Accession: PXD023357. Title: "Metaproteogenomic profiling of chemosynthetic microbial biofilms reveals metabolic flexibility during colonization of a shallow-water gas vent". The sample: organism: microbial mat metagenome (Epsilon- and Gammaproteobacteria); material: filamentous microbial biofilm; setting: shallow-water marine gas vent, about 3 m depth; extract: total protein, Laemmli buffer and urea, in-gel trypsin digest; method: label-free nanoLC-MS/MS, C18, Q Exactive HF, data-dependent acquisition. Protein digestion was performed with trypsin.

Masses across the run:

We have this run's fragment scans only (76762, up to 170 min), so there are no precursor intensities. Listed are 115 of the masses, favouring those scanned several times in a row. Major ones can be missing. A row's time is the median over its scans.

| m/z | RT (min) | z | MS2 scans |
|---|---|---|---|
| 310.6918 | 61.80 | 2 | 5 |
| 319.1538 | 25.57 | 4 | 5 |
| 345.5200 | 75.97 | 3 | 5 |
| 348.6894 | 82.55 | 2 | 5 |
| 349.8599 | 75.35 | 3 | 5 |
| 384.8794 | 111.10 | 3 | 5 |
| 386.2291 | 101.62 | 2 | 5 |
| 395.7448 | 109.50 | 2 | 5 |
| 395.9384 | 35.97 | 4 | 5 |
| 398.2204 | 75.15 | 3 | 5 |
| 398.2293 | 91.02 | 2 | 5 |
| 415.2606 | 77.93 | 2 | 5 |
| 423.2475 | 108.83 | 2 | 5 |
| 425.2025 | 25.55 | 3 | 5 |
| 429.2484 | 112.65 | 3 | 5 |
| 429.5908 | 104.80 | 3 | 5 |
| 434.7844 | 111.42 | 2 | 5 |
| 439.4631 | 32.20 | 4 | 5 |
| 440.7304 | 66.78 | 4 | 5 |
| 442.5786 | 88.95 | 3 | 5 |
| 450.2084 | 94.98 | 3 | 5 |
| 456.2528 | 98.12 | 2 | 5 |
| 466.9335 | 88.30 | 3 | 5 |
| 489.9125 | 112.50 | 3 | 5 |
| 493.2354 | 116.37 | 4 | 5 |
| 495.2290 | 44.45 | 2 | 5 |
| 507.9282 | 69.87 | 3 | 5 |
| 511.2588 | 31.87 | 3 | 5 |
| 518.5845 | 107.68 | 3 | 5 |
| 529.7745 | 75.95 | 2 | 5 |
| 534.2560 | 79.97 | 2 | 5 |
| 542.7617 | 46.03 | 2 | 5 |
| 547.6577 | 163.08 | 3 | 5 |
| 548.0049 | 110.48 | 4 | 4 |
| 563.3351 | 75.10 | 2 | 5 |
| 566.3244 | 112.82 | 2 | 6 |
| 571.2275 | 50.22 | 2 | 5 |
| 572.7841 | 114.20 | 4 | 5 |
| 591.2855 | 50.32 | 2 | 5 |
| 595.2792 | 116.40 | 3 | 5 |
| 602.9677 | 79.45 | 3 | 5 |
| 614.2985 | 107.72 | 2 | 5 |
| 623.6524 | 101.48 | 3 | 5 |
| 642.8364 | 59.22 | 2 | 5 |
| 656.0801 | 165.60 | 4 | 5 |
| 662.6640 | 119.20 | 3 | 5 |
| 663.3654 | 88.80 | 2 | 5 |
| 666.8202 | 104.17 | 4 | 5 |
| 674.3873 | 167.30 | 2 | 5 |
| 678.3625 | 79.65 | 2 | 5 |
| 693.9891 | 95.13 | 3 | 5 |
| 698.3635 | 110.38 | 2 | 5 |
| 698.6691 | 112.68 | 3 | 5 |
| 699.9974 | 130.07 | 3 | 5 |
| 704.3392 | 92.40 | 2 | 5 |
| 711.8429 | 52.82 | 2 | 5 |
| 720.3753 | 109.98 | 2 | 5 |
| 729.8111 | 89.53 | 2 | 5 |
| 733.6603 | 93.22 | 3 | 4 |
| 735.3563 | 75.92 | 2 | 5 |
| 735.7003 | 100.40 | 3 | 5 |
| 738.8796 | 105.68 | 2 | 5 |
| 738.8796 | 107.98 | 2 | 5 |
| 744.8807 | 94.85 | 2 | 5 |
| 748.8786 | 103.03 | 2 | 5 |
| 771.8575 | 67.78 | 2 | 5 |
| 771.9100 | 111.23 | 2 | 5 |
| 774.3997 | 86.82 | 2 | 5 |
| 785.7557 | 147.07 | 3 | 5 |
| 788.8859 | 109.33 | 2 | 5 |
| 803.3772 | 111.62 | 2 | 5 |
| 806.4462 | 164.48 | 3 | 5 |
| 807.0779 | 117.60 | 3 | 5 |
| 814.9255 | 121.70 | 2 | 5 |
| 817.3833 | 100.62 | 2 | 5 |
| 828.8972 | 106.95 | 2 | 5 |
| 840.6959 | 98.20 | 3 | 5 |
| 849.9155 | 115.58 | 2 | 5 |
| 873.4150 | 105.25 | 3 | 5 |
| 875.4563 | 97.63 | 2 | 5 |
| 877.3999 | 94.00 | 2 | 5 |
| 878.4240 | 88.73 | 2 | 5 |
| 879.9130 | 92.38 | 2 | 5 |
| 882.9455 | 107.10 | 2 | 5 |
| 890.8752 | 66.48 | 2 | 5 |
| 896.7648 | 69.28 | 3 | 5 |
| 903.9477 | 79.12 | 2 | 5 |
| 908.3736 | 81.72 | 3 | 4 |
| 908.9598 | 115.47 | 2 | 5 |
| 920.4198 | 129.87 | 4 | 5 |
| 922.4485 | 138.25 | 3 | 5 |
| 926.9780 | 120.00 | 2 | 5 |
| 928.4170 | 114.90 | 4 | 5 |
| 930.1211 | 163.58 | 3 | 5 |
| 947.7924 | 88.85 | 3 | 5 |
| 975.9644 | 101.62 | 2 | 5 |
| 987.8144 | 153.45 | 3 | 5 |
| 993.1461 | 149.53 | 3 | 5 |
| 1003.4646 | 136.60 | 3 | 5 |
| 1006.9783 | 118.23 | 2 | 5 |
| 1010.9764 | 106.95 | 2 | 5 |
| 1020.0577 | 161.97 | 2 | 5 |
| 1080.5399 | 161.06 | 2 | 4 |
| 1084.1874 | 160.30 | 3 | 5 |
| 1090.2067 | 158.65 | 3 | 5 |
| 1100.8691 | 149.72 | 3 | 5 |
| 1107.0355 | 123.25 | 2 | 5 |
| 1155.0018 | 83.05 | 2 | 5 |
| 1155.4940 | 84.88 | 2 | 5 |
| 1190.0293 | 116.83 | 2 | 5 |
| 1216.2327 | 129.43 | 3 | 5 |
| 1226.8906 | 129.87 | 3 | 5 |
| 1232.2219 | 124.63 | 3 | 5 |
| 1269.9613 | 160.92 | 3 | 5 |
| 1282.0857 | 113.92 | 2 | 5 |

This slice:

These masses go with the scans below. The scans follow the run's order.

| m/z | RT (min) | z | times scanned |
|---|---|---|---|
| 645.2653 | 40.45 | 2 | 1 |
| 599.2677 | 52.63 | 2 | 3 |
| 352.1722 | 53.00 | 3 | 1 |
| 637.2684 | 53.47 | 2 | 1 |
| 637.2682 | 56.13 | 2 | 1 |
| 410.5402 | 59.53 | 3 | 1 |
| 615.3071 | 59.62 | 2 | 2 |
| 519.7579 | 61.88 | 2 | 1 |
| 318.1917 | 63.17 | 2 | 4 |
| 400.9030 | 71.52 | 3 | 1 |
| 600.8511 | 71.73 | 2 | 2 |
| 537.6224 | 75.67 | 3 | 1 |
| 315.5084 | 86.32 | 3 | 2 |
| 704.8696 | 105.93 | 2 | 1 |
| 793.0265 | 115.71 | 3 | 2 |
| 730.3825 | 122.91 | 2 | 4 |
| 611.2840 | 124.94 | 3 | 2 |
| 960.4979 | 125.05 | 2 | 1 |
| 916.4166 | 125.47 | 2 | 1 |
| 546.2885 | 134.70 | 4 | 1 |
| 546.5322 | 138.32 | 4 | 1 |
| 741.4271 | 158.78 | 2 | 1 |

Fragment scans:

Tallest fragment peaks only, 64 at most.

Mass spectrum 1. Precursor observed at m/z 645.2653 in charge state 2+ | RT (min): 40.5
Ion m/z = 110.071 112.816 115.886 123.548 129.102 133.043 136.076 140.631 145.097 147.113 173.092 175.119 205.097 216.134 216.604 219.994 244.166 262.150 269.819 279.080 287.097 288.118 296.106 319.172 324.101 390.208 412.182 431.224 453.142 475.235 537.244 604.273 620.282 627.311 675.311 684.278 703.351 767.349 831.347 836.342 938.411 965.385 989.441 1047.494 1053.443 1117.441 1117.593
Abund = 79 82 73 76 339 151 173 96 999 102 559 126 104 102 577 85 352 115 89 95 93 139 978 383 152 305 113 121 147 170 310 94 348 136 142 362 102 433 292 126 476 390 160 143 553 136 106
Ranking:
1. TADGNFM[Oxidation]M[Oxidation]AGSR | 99%
Peaks accounted for:
ion	m/z
a(2)	145.097
b(2)	173.092
y(10)-CH4SO	1053.443
y(9)-CH4SO	938.411
y(7)-CH4SO	767.349
y(3)	319.172
y(6)	684.278
y(6)-CH4SO	620.282
y(5)	537.244
y(4)	390.208
y(7)	831.347
b(3)	288.118
y(10)	1117.441
y(1)	175.119
y(2)	262.150
int(DGN)	287.097
Likely also present: C[Carbamidomethyl]YEC[Carbamidomethyl]AEAC[Carbamidomethyl]PK, charge 2, m/z 644.24; its peaks: y(1) 147.113, y(2) 244.166, b(2) 324.101, b(3) 453.142, y(4) 475.235, y(5) 604.273, y(6) 675.311

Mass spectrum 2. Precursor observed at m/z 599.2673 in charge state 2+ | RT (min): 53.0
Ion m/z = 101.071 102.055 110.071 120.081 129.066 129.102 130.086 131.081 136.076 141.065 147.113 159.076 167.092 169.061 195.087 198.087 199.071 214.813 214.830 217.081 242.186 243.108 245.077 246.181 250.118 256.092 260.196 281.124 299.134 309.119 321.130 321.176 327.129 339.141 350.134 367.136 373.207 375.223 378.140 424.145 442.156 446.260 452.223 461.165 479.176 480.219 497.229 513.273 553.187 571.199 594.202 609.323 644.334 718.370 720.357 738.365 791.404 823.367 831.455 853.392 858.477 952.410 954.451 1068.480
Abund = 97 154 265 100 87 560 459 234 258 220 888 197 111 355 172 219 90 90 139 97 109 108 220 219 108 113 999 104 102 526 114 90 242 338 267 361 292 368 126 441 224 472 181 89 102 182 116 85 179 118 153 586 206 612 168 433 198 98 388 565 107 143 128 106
Ranking: no peptide assigned

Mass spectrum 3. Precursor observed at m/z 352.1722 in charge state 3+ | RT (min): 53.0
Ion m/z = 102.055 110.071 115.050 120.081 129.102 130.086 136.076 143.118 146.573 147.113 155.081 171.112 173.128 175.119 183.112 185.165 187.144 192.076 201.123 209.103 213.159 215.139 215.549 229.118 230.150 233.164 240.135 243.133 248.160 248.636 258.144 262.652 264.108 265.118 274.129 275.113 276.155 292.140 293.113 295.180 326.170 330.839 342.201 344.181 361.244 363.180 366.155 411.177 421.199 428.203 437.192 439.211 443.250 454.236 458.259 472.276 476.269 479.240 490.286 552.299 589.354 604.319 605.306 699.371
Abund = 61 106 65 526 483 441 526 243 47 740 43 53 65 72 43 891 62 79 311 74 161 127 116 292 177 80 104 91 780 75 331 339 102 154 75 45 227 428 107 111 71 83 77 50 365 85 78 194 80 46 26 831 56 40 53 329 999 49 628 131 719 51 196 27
Ranking:
1. M[Oxidation]AHFIYEK | 99%
Peaks accounted for:
ion	m/z
y(3)	439.211
y(1)	147.113
immonium F	120.081
immonium Y	136.076
y(1)-H2O	129.102
y(1)-NH3	130.086
b(3)-CH4SO	292.140
y(2)-H2O	258.144
y(2)	276.155
y(4)	552.299
immonium H	110.071
parent-CH4SO+++	330.839
immonium E	102.055
b(2)-CH4SO	155.081
y(7)++	454.236
y(5)	699.371

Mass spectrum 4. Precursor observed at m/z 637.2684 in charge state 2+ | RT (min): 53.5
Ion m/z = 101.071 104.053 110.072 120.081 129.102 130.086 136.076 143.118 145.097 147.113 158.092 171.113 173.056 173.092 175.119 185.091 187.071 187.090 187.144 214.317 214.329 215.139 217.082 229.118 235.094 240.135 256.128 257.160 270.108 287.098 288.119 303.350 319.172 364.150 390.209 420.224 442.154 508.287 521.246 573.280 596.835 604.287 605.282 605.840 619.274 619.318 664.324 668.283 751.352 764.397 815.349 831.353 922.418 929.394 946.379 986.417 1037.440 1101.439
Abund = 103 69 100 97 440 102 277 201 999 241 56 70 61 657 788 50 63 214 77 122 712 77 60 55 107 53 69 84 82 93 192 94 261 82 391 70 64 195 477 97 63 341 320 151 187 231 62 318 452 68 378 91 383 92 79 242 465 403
Relative to scan 1, this peptide measures about 15.99 Da lighter. Recurring here: scan 1's b(2), b(3), y(1), y(3) and y(4). Moved by the same mass: scan 1's y(5) to 521.246, y(6) to 668.283, y(7) to 815.349, y(10) to 1101.439.
Ranking:
1. TADGNFM[Oxidation]MAGSR | 95%
Peaks accounted for:
ion	m/z
a(2)	145.097
y(1)	175.119
b(2)	173.092
y(5)	521.246
y(10)-CH4SO	1037.440
y(7)-CH4SO	751.352
y(10)	1101.439
y(4)	390.209
y(9)-CH4SO	922.418
y(7)	815.349
y(6)-CH4SO	604.287
y(6)	668.283
y(3)	319.172
y(9)	986.417
b(3)	288.119
immonium F	120.081
int(DGN)	287.098
y(8)	929.394
b(3)-H2O	270.108
immonium M	104.053
b(5)-NH3	442.154
int(AD)	187.071
int(DG)	173.056
y(1)-NH3	158.092

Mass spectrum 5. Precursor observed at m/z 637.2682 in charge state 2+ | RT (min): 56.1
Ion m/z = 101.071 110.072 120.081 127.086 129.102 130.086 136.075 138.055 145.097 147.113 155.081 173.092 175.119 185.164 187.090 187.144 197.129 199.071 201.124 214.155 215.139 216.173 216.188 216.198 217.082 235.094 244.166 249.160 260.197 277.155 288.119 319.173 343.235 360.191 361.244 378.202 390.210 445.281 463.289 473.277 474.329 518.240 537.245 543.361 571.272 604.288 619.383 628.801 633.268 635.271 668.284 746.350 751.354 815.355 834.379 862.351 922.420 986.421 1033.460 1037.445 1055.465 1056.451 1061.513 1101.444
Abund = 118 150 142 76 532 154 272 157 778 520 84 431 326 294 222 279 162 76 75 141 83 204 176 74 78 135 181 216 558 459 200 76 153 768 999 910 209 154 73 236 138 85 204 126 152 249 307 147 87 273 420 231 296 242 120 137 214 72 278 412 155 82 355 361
The same precursor as scan 4, but 3 min later. A modification may sit on another residue here, which would move the fragments between the two sites. Shared peaks include that scan's b(3), y(1), y(3), y(4), y(6), y(7), y(9) and y(10).
Ranking:
1. TADGNFMM[Oxidation]AGSR | 95%
Peaks accounted for:
ion	m/z
a(2)	145.097
b(2)	173.092
y(6)	668.284
y(10)-CH4SO	1037.445
y(10)	1101.444
y(1)	175.119
y(7)-CH4SO	751.354
y(6)-CH4SO	604.288
y(7)	815.355
y(9)-CH4SO	922.420
y(4)	390.210
y(5)	537.245
b(3)	288.119
immonium F	120.081
b(2)-H2O	155.081
y(3)	319.173
y(9)	986.421

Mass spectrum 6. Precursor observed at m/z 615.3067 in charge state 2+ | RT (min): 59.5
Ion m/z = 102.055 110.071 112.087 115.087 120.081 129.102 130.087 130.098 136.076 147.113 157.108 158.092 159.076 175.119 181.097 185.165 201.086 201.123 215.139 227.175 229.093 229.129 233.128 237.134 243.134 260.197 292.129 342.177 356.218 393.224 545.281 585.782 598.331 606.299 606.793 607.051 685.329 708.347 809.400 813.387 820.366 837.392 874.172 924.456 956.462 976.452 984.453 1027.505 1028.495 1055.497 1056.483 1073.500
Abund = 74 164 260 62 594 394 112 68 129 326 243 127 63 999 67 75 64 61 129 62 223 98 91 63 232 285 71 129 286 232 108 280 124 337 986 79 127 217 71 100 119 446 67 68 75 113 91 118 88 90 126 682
Ranking:
1. RPYQYEFAR | 99%
Peaks accounted for:
ion	m/z
y(1)	175.119
parent-NH3++	606.793
y(8)	1073.500
immonium F	120.081
b(6)	837.392
parent-H2O++	606.299
immonium R-NH3	112.087
y(1)-H2O	157.108
y(3)	393.224
b(5)	708.347
immonium Y	136.076
y(1)-NH3	158.092
y(5)	685.329
y(8)-NH3	1056.483
b(6)-NH3	820.366
y(7)	976.452
b(4)	545.281
y(6)	813.387
y(2)-NH3	229.129
b(7)	984.453
b(8)	1055.497
a(7)	956.462
immonium E	102.055
int(YQ)	292.129
b(2)-NH3	237.134

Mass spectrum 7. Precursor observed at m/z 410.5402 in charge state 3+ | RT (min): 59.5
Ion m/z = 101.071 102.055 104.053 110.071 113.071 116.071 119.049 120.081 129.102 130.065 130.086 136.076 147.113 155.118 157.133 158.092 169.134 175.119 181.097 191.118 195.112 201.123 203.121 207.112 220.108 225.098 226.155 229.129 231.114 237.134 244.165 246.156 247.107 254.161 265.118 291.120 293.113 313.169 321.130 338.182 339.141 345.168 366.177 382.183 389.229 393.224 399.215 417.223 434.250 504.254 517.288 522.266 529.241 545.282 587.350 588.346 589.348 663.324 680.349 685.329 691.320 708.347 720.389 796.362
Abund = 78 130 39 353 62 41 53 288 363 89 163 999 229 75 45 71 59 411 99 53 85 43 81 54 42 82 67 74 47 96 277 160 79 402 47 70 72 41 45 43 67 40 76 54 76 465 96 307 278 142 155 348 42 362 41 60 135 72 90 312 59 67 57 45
Same neutral mass as scan 6, at another charge and at about the same time. The peaks in common include scan 6's b(4), b(5), y(1), y(3) and y(5).
Ranking:
1. RPYQYEFAR | 99%
Peaks accounted for:
ion	m/z
immonium Y	136.076
y(3)	393.224
y(1)	175.119
b(2)	254.161
b(4)	545.282
y(4)	522.266
y(5)	685.329
b(3)	417.223
immonium F	120.081
y(2)	246.156
a(4)	517.288
y(4)-H2O	504.254
immonium E	102.055
b(2)-NH3	237.134
b(3)-H2O	399.215
a(5)	680.349
immonium Q	101.071
a(3)	389.229
y(2)-NH3	229.129
int(YE)	293.113
y(1)-NH3	158.092
b(5)	708.347
b(5)-NH3	691.320
int(YE-CO)	265.118
y(6)-NH3	796.362

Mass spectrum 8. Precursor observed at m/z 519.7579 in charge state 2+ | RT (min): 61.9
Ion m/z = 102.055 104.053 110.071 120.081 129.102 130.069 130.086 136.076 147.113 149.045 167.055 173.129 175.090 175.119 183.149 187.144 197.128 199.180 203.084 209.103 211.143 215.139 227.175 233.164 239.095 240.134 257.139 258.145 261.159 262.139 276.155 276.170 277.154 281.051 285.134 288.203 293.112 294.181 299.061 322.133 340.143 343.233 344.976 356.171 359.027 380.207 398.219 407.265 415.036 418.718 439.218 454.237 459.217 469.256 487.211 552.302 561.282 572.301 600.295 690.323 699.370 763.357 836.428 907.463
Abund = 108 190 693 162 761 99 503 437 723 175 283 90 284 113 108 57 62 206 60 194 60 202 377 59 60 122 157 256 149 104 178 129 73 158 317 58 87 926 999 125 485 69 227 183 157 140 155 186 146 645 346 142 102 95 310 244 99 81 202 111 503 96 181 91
Compared with scan 3, this peptide measures about 15.99 Da lighter. Recurring here: scan 3's y(1), y(2), y(3), y(4), y(5) and y(7)++.
Ranking:
1. MAHFIYEK | 99%
Peaks accounted for:
ion	m/z
y(1)-H2O	129.102
y(1)	147.113
immonium H	110.071
y(6)++	418.718
y(1)-NH3	130.086
y(5)	699.370
b(3)	340.143
immonium Y	136.076
y(3)	439.218
int(HF)	285.134
b(4)	487.211
a(2)	175.090
y(2)-H2O	258.145
y(4)	552.302
b(5)	600.295
int(AH)	209.103
immonium M	104.053
int(AHF)	356.171
y(6)	836.428
y(2)	276.155
immonium F	120.081
int(HF-CO)	257.139
int(HFI)	398.219
int(FI)	261.159
y(7)++	454.237
b(3)-H2O	322.133
immonium E	102.055
a(4)	459.217
int(HFIY)	561.282
b(6)	763.357
int(AHFI)	469.256
y(7)	907.463
int(YE)	293.112
a(5)	572.301
int(IY)	277.154
b(2)	203.084
int(FI-CO)	233.164

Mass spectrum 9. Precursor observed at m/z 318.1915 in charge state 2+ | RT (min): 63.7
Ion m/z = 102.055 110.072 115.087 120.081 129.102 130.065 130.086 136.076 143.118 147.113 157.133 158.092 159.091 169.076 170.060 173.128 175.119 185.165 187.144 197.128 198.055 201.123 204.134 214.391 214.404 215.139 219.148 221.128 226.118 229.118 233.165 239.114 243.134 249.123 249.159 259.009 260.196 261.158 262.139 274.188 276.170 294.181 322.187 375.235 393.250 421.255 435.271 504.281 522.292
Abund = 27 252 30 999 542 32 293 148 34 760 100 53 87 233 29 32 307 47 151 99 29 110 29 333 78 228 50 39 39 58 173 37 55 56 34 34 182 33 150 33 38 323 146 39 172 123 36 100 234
Ranking: no peptide assigned

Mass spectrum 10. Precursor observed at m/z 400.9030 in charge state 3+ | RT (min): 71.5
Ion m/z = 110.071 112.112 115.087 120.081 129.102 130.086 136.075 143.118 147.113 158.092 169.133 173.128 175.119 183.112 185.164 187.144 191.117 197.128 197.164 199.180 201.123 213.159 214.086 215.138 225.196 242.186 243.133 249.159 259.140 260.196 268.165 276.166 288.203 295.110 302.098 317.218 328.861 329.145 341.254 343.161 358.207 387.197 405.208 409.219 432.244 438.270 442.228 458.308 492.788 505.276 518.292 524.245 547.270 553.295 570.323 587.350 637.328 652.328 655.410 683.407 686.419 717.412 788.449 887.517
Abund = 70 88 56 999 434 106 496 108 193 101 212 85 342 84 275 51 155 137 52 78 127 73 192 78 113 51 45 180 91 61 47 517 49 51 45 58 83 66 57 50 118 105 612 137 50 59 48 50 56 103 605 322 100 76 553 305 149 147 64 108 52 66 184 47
Ranking:
1. KIVNDLIETR | 99%
Peaks accounted for:
ion	m/z
y(3)	405.208
y(4)	518.292
b(5)	570.323
y(2)	276.166
y(1)	175.119
b(6)	683.407
y(3)-H2O	387.197
b(9)-NH3++	505.276
y(1)-NH3	158.092
y(2)-NH3	259.140
b(5)-NH3	553.295
int(VND)	329.145
a(6)	655.410
b(4)-NH3	438.270
b(3)	341.254
b(2)	242.186
int(NDL)	343.161
int(IVND)	442.228

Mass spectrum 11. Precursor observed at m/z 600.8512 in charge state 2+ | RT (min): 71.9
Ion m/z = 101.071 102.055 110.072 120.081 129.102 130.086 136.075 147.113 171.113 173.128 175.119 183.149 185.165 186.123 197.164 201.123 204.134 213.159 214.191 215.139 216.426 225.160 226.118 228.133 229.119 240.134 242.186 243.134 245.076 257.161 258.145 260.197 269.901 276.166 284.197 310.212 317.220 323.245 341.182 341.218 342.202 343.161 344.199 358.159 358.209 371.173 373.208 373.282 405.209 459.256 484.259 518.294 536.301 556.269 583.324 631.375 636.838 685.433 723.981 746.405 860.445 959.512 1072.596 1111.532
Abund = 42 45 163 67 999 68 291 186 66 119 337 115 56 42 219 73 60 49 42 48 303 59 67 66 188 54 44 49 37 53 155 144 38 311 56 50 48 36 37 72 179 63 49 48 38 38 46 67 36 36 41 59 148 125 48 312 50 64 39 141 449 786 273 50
Same neutral mass as scan 10, in a different charge state and at about the same time. Shared peaks include scan 10's b(2), y(1), y(2), y(3) and y(4).
Ranking:
1. KIVNDLIETR | 99%
Peaks accounted for:
ion	m/z
y(8)	959.512
y(7)	860.445
y(1)	175.119
y(5)	631.375
y(2)	276.166
y(9)	1072.596
int(DLI)	342.202
y(6)	746.405
int(NDL)	343.161
b(2)-NH3	225.160
y(4)	518.294
immonium E	102.055
b(2)	242.186
a(2)	214.191
y(3)	405.209
b(3)-H2O	323.245

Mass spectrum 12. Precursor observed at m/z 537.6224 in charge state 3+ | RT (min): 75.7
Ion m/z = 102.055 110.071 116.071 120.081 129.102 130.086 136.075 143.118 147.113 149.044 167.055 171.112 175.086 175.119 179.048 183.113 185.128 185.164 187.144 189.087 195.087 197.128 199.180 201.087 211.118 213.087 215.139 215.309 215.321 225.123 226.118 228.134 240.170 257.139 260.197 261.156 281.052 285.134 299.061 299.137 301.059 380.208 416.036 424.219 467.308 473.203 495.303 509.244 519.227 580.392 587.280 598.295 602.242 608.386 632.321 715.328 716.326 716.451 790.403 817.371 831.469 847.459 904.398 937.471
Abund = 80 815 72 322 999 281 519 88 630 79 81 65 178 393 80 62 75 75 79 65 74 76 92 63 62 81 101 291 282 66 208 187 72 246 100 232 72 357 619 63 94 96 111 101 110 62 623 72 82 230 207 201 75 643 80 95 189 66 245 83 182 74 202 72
Ranking:
1. ARPAVIVSTEYYNK | 99%
Peaks accounted for:
ion	m/z
y(1)-H2O	129.102
b(6)	608.386
y(1)	147.113
b(5)	495.303
immonium Y	136.075
y(1)-NH3	130.086
y(2)	261.156
a(6)	580.392
y(4)	587.280
y(7)	904.398
y(5)	716.326
a(5)	467.308
y(3)	424.219
y(6)	817.371
immonium E	102.055
b(2)-NH3	211.118

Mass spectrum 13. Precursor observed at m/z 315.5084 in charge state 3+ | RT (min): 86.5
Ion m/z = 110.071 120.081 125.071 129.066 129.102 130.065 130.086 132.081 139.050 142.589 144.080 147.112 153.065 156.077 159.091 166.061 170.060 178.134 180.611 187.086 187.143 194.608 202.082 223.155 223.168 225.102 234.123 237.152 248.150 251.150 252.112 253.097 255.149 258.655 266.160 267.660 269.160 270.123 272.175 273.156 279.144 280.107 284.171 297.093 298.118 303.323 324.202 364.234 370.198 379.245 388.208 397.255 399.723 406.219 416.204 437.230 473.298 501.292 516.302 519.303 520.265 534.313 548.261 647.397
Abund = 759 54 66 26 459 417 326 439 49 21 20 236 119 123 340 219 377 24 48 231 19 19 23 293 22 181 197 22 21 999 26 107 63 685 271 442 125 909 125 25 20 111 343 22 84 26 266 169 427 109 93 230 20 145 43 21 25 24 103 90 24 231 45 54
Ranking:
1. [Gln->pyro-Glu]-QWIHLHK | 99%
Peaks accounted for:
ion	m/z
a(2)	270.123
immonium H	110.071
y(1)-H2O	129.102
y(4)++	267.660
y(2)	284.171
immonium W	159.091
y(1)-NH3	130.086
y(2)-H2O	266.160
y(5)++	324.202
y(1)	147.112
y(4)	534.313
y(3)	397.255
int(IHL)	364.234
b(2)-H2O	280.107
y(3)-H2O	379.245
y(4)-H2O	516.302
int(HLH)	388.208
b(2)	298.118
y(5)	647.397
b(4)	548.261
int(IHLH)	501.292
a(4)	520.265
y(2)++	142.589
int(WIH)	437.230

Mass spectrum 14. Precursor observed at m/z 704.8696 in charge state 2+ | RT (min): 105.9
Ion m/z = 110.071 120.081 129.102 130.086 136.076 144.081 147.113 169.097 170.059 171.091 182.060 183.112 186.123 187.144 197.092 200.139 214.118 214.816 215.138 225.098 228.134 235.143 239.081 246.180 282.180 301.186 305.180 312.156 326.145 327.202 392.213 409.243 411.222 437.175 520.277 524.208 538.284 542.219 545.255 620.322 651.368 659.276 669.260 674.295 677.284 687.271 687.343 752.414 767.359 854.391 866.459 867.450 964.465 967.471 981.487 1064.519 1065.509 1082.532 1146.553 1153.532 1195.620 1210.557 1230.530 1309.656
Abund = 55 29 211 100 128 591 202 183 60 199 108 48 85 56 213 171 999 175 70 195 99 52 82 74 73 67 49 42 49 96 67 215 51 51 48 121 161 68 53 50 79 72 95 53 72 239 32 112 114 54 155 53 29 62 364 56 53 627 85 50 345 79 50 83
Ranking:
1. VNLTTNS[Formyl]LEYVK | 45%
2. VNLTT[Formyl]NSLEYVK | 40%
Same sequence; the site is what is uncertain.
Peaks accounted for under the best match:
ion	m/z
b(2)	214.118
y(9)	1082.532
y(8)	981.487
y(10)	1195.620
y(3)	409.243
b(2)-NH3	197.092
y(1)-H2O	129.102
y(1)	147.113
int(NL-CO)	200.139
y(4)	538.284
immonium Y	136.076
y(1)-NH3	130.086
int(NL)	228.134
b(3)	327.202
a(2)	186.123
y(11)	1309.656
y(5)	651.368
y(2)	246.180
int(LT)	215.138
y(3)-NH3	392.213
y(9)-H2O	1064.519
int(LT-CO)	187.144
y(9)-NH3	1065.509
b(4)-NH3	411.222
y(4)-H2O	520.277
y(8)-NH3	964.465

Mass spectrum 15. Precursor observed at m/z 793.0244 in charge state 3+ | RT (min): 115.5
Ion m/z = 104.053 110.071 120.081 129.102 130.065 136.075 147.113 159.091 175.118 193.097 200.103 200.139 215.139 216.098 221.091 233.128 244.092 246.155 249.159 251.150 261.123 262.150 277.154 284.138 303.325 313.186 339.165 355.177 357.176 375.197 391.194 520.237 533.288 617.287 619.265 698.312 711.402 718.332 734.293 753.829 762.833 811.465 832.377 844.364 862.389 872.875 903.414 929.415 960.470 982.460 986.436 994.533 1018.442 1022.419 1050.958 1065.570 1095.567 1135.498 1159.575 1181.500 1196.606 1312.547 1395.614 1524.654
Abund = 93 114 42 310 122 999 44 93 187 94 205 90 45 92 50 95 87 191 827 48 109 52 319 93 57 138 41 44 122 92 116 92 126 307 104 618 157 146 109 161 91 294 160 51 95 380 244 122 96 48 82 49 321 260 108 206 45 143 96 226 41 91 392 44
Ranking:
1. YLENLGYEPYLC[Carbamidomethyl]KDEDEAR | 99%
Peaks accounted for:
ion	m/z
immonium Y	136.075
a(2)	249.159
y(11)++	698.312
y(11)	1395.614
y(14)++	872.875
b(2)	277.154
y(8)	1022.419
y(2)	246.155
y(1)	175.118
y(12)-H2O++	753.829
y(9)	1135.498
y(15)++	929.415
int(LEN)	357.176
int(PY)	261.123
y(6)	734.293
y(17)++	1050.958
y(5)	619.265
int(PY-CO)	233.128
y(7)	862.389
int(GY-CO)	193.097
int(EN-CO)	216.098
b(4)	520.237
y(3)	375.197
y(12)++	762.833
int(EN)	244.092
y(16)++	986.436
y(13)++	844.364
int(GY)	221.091
y(12)	1524.654
int(LEN-H2O)	339.165

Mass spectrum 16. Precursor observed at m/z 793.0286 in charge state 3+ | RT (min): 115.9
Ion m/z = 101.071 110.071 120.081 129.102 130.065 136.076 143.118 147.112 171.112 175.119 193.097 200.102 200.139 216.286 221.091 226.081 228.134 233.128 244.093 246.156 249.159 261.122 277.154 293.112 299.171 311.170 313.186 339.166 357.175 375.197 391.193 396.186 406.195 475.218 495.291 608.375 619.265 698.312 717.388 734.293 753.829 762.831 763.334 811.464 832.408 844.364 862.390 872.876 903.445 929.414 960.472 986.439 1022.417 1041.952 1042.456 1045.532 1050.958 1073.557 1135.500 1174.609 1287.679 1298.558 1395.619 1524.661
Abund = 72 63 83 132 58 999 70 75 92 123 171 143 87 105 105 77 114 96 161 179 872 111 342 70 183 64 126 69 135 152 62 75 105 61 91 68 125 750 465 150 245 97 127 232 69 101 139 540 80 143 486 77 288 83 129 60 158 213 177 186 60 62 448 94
The same precursor as scan 15 and at about the same time. Shared peaks include scan 15's y(11)++, y(12), y(12)++, y(13)++, y(14)++, y(15)++, y(16)++ and y(17)++.
Ranking:
1. YLENLGYEPYLC[Carbamidomethyl]KDEDEAR | 99%
Peaks accounted for:
ion	m/z
immonium Y	136.076
a(2)	249.159
y(11)++	698.312
y(14)++	872.876
y(11)	1395.619
b(2)	277.154
y(8)	1022.417
y(12)-H2O++	753.829
y(2)	246.156
y(9)	1135.500
int(GY-CO)	193.097
int(EN)	244.093
y(17)++	1050.958
y(3)	375.197
y(6)	734.293
y(15)++	929.414
y(7)	862.390
int(LEN)	357.175
y(17)-NH3++	1042.456
y(12)++ iso1	763.334
y(5)	619.265
y(1)	175.119
int(NL)	228.134
int(PY)	261.122
int(GY)	221.091
b(3)	406.195
y(13)++	844.364
y(12)++	762.831
int(PY-CO)	233.128
y(12)	1524.661
int(LG)	171.112
int(NL-CO)	200.139
y(17)-H2O++	1041.952
y(16)++	986.439
int(EN-H2O)	226.081
int(YE)	293.112
int(LG-CO)	143.118
int(LEN-H2O)	339.166
y(10)	1298.558

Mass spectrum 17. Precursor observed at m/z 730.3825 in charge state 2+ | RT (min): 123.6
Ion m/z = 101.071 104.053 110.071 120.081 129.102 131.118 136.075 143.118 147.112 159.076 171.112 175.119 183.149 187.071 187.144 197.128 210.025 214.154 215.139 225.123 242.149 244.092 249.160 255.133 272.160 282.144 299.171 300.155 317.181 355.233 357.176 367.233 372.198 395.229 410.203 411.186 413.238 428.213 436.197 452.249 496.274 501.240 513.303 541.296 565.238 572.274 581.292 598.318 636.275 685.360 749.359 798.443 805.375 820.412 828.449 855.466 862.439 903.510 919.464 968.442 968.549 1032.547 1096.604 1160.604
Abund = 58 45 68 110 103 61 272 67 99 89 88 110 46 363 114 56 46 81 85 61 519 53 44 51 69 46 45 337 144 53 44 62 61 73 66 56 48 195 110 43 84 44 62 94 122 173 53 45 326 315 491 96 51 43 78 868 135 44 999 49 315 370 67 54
Ranking:
1. GELQIGILAENM[Oxidation]R | 99%
Peaks accounted for:
ion	m/z
y(8)	919.464
y(8)-CH4SO	855.466
int(LQ)	242.149
y(6)	749.359
y(9)	1032.547
b(2)	187.071
b(3)	300.155
y(5)	636.275
y(6)-CH4SO	685.360
y(9)-CH4SO	968.549
b(4)	428.213
y(5)-CH4SO	572.274
y(7)	862.439
y(4)	565.238
y(1)	175.119
y(3)	436.197
y(7)-CH4SO	798.443
b(5)	541.296
a(2)	159.076
int(IG)	171.112
int(LQ-CO)	214.154
a(3)	272.160
int(IG-CO)	143.118
y(10)-CH4SO	1096.604
b(4)-H2O	410.203
a(5)	513.303
y(3)-CH4SO	372.198
immonium Q	101.071
b(4)-NH3	411.186
y(10)	1160.604
int(EN)	244.092
int(LQI)	355.233
b(6)-NH3	581.292
b(3)-H2O	282.144
immonium M	104.053
int(QIG)	299.171
b(6)	598.318
y(4)-CH4SO	501.240

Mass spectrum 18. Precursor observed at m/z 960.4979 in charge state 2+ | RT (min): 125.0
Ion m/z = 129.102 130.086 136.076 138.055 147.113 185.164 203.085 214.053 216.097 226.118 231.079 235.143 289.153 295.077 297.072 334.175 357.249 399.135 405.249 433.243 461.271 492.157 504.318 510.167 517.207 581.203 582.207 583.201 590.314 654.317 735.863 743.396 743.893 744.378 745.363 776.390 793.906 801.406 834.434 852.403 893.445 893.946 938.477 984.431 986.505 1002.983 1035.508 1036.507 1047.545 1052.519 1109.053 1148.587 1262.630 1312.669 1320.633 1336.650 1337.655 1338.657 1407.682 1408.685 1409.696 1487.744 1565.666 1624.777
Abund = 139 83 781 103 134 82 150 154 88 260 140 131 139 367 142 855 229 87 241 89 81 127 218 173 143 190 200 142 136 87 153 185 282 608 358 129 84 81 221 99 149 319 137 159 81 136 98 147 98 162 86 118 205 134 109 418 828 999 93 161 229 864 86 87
Ranking:
1. IGYVPQNTNVNTDFPIK | 99%
Peaks accounted for:
ion	m/z
y(13)	1487.744
b(3)	334.175
immonium Y	136.076
y(13)++	744.378
a(4)	405.249
y(3)	357.249
y(7)	834.434
y(4)	504.318
y(11)	1262.630
y(13)-NH3++	735.863
y(1)-H2O	129.102
y(1)	147.113
y(10)	1148.587
y(9)	1047.545
b(4)	433.243
int(PQNTNV)	654.317
y(14)++	793.906
y(1)-NH3	130.086

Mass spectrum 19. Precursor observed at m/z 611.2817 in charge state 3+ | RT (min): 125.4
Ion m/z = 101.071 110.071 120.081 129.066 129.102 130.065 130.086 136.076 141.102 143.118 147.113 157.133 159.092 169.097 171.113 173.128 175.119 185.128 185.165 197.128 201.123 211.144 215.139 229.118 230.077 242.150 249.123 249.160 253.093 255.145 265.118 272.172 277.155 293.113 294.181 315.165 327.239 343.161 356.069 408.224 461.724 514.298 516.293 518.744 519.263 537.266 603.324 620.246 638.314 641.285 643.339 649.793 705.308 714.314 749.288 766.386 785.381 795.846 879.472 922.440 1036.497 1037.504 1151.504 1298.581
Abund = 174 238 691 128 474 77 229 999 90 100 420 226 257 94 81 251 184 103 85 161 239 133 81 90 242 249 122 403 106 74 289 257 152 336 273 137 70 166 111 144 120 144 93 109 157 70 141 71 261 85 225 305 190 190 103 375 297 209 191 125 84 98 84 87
Ranking:
1. GALYEFDNHFTENFK | 99%
Peaks accounted for:
ion	m/z
immonium Y	136.076
immonium F	120.081
y(1)-H2O	129.102
y(1)	147.113
int(YE)	293.113
y(10)++	649.793
y(6)	785.381
int(YE-CO)	265.118
y(2)	294.181
y(5)	638.314
b(3)	242.150
int(DN)	230.077
immonium H	110.071
y(1)-NH3	130.086
int(AL-CO)	157.133
y(12)++	795.846
y(11)-H2O++	705.308
y(11)++	714.314
a(2)	101.071
y(2)-NH3	277.155
y(3)	408.224
b(2)	129.066
y(7)	922.440
int(FT)	249.123
y(7)++	461.724
y(8)++	518.744
int(AL)	185.128
y(10)	1298.581
y(10)-NH3++	641.285
y(9)	1151.504
y(4)	537.266

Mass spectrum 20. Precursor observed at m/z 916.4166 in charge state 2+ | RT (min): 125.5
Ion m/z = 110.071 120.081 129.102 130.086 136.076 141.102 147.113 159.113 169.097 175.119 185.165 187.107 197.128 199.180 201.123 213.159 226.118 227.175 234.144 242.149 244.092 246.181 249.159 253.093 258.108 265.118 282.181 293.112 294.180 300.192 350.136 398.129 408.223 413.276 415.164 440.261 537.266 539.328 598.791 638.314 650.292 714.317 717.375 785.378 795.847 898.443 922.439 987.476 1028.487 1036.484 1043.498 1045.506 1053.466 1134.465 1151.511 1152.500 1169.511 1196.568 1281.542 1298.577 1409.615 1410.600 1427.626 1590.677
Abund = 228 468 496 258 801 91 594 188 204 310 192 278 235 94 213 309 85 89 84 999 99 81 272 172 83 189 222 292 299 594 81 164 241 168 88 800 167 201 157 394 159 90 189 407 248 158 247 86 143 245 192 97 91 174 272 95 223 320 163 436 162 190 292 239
Same neutral mass as scan 19, in a different charge state and at about the same time. Shared peaks include that scan's y(4), y(5), y(6), y(7), y(9), y(10), y(11)++ and y(12)++.
Ranking:
1. GALYEFDNHFTENFK | 99%
Peaks accounted for:
ion	m/z
b(3)	242.149
immonium Y	136.076
y(1)	147.113
y(1)-H2O	129.102
immonium F	120.081
y(10)	1298.577
y(6)	785.378
y(5)	638.314
y(2)	294.180
y(11)	1427.626
int(YE)	293.112
y(9)	1151.511
y(1)-NH3	130.086
y(12)++	795.847
y(7)	922.439
y(8)	1036.484
y(3)	408.223
y(12)	1590.677
immonium H	110.071
y(11)-NH3	1410.600
int(YE-CO)	265.118
y(4)	537.266
y(10)-NH3	1281.542
y(11)-H2O	1409.615
int(EN)	244.092
y(11)++	714.317

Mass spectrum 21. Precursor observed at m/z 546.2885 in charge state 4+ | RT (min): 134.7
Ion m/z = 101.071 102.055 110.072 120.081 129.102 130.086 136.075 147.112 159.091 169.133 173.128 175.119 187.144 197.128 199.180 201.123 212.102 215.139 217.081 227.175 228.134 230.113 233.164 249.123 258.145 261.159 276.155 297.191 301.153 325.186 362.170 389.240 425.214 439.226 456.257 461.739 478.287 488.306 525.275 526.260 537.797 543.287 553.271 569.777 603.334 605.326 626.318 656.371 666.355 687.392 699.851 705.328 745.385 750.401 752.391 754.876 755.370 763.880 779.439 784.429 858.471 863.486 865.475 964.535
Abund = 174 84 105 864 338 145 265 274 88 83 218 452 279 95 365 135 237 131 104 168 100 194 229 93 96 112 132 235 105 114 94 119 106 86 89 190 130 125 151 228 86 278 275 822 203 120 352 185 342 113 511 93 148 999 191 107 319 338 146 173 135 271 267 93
Ranking:
1. KVNNSIQFLSETVEDFRR | 99%
Peaks accounted for:
ion	m/z
immonium F	120.081
y(9)++	569.777
y(11)++	699.851
y(1)	175.119
y(10)++	626.318
y(12)++	763.880
y(12)-NH3++	755.370
b(5)	543.287
y(8)++	526.260
y(7)++	461.739
b(6)	656.371
immonium Q	101.071
b(7)	784.429
b(5)-H2O	525.275
y(3)	478.287
b(3)-NH3	325.186
y(12)-H2O++	754.876
y(5)-NH3	705.328
b(4)	456.257
b(4)-NH3	439.226
immonium E	102.055

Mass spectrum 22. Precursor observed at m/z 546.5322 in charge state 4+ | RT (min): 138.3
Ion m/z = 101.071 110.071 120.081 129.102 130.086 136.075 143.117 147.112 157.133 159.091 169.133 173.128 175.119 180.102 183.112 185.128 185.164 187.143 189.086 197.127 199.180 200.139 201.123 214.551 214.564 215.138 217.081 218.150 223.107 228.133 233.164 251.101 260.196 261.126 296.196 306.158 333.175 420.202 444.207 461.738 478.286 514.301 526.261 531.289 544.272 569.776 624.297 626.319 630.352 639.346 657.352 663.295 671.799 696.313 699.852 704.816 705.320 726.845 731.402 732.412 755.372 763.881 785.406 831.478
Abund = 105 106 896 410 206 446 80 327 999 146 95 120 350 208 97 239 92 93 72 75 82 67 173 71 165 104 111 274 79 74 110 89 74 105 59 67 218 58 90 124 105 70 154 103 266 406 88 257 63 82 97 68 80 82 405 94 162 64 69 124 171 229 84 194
Against scan 21, the neutral mass is about 0.97 Da heavier. The peaks in common include that scan's y(1), y(3), y(7)++, y(8)++, y(9)++, y(10)++, y(11)++ and y(12)++. Shifted by that mass: that scan's b(5) to 544.272, b(6) to 657.352, b(7) to 785.406.
Ranking:
1. KVNN[Deamidated]SIQFLSETVEDFRR | 50%
2. KVN[Deamidated]NSIQFLSETVEDFRR | 45%
Same sequence; the site is what is uncertain.
Peaks accounted for under the best match:
ion	m/z
immonium F	120.081
y(9)++	569.776
y(11)++	699.852
y(1)	175.119
b(5)	544.272
y(10)++	626.319
y(12)++	763.881
y(12)-NH3++	755.372
y(8)++	526.261
y(7)++	461.738
immonium Q	101.071
y(3)	478.286
b(6)	657.352
int(N[Deamidated]SIQ)	444.207
b(7)	785.406
b(6)-H2O	639.346

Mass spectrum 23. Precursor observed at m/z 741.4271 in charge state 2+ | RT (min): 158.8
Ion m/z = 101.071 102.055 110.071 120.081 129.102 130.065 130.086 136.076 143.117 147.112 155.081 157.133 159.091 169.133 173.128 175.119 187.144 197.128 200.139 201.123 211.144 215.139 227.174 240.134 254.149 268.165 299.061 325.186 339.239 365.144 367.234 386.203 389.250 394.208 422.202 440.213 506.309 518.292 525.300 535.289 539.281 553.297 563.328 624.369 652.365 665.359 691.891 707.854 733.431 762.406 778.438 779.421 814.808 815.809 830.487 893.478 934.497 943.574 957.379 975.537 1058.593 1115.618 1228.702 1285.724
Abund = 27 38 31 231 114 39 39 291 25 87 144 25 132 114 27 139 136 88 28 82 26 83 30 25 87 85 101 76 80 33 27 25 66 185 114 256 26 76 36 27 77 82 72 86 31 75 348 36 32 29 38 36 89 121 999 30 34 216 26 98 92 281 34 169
Ranking:
1. VPGLGDIPGLGALFR | 99%
Peaks accounted for:
ion	m/z
y(8)	830.487
y(14)++	691.891
y(11)	1115.618
int(PGLGD)	440.213
immonium F	120.081
y(9)	943.574
y(13)	1285.724
int(PG)	155.081
y(1)	175.119
a(2)	169.133
y(10)	1058.593
b(2)	197.128
b(3)	254.149
a(7)	624.369
int(PGL)	268.165
int(PGLGDI)	553.297
a(4)	339.239
b(6)	539.281
int(PGLG)	325.186
y(5)	563.328
y(12)	1228.702
y(7)	733.431
b(7)	652.365
b(4)	367.234
int(IP)	211.144
y(4)	506.309

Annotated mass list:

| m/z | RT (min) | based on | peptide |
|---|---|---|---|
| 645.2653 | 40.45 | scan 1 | TADGNFM[Oxidation]M[Oxidation]AGSR |
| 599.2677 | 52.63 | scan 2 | no label |
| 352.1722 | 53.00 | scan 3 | M[Oxidation]AHFIYEK |
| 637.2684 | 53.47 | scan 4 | TADGNFM[Oxidation]MAGSR |
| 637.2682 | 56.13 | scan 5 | TADGNFMM[Oxidation]AGSR |
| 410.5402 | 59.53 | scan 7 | RPYQYEFAR |
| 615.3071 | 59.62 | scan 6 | RPYQYEFAR |
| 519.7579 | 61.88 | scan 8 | MAHFIYEK |
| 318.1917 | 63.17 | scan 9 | no label |
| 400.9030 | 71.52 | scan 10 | KIVNDLIETR |
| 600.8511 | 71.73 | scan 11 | KIVNDLIETR |
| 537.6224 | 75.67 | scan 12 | ARPAVIVSTEYYNK |
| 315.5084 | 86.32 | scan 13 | [Gln->pyro-Glu]-QWIHLHK |
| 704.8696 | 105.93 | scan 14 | VNLTTNS[Formyl]LEYVK (site uncertain) |
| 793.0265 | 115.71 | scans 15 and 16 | YLENLGYEPYLC[Carbamidomethyl]KDEDEAR |
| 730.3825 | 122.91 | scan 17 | GELQIGILAENM[Oxidation]R |
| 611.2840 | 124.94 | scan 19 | GALYEFDNHFTENFK |
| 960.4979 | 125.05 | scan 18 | IGYVPQNTNVNTDFPIK |
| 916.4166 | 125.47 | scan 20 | GALYEFDNHFTENFK |
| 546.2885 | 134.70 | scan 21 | KVNNSIQFLSETVEDFRR |
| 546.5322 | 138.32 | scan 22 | KVNN[Deamidated]SIQFLSETVEDFRR (site uncertain) |
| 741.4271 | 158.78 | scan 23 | VPGLGDIPGLGALFR |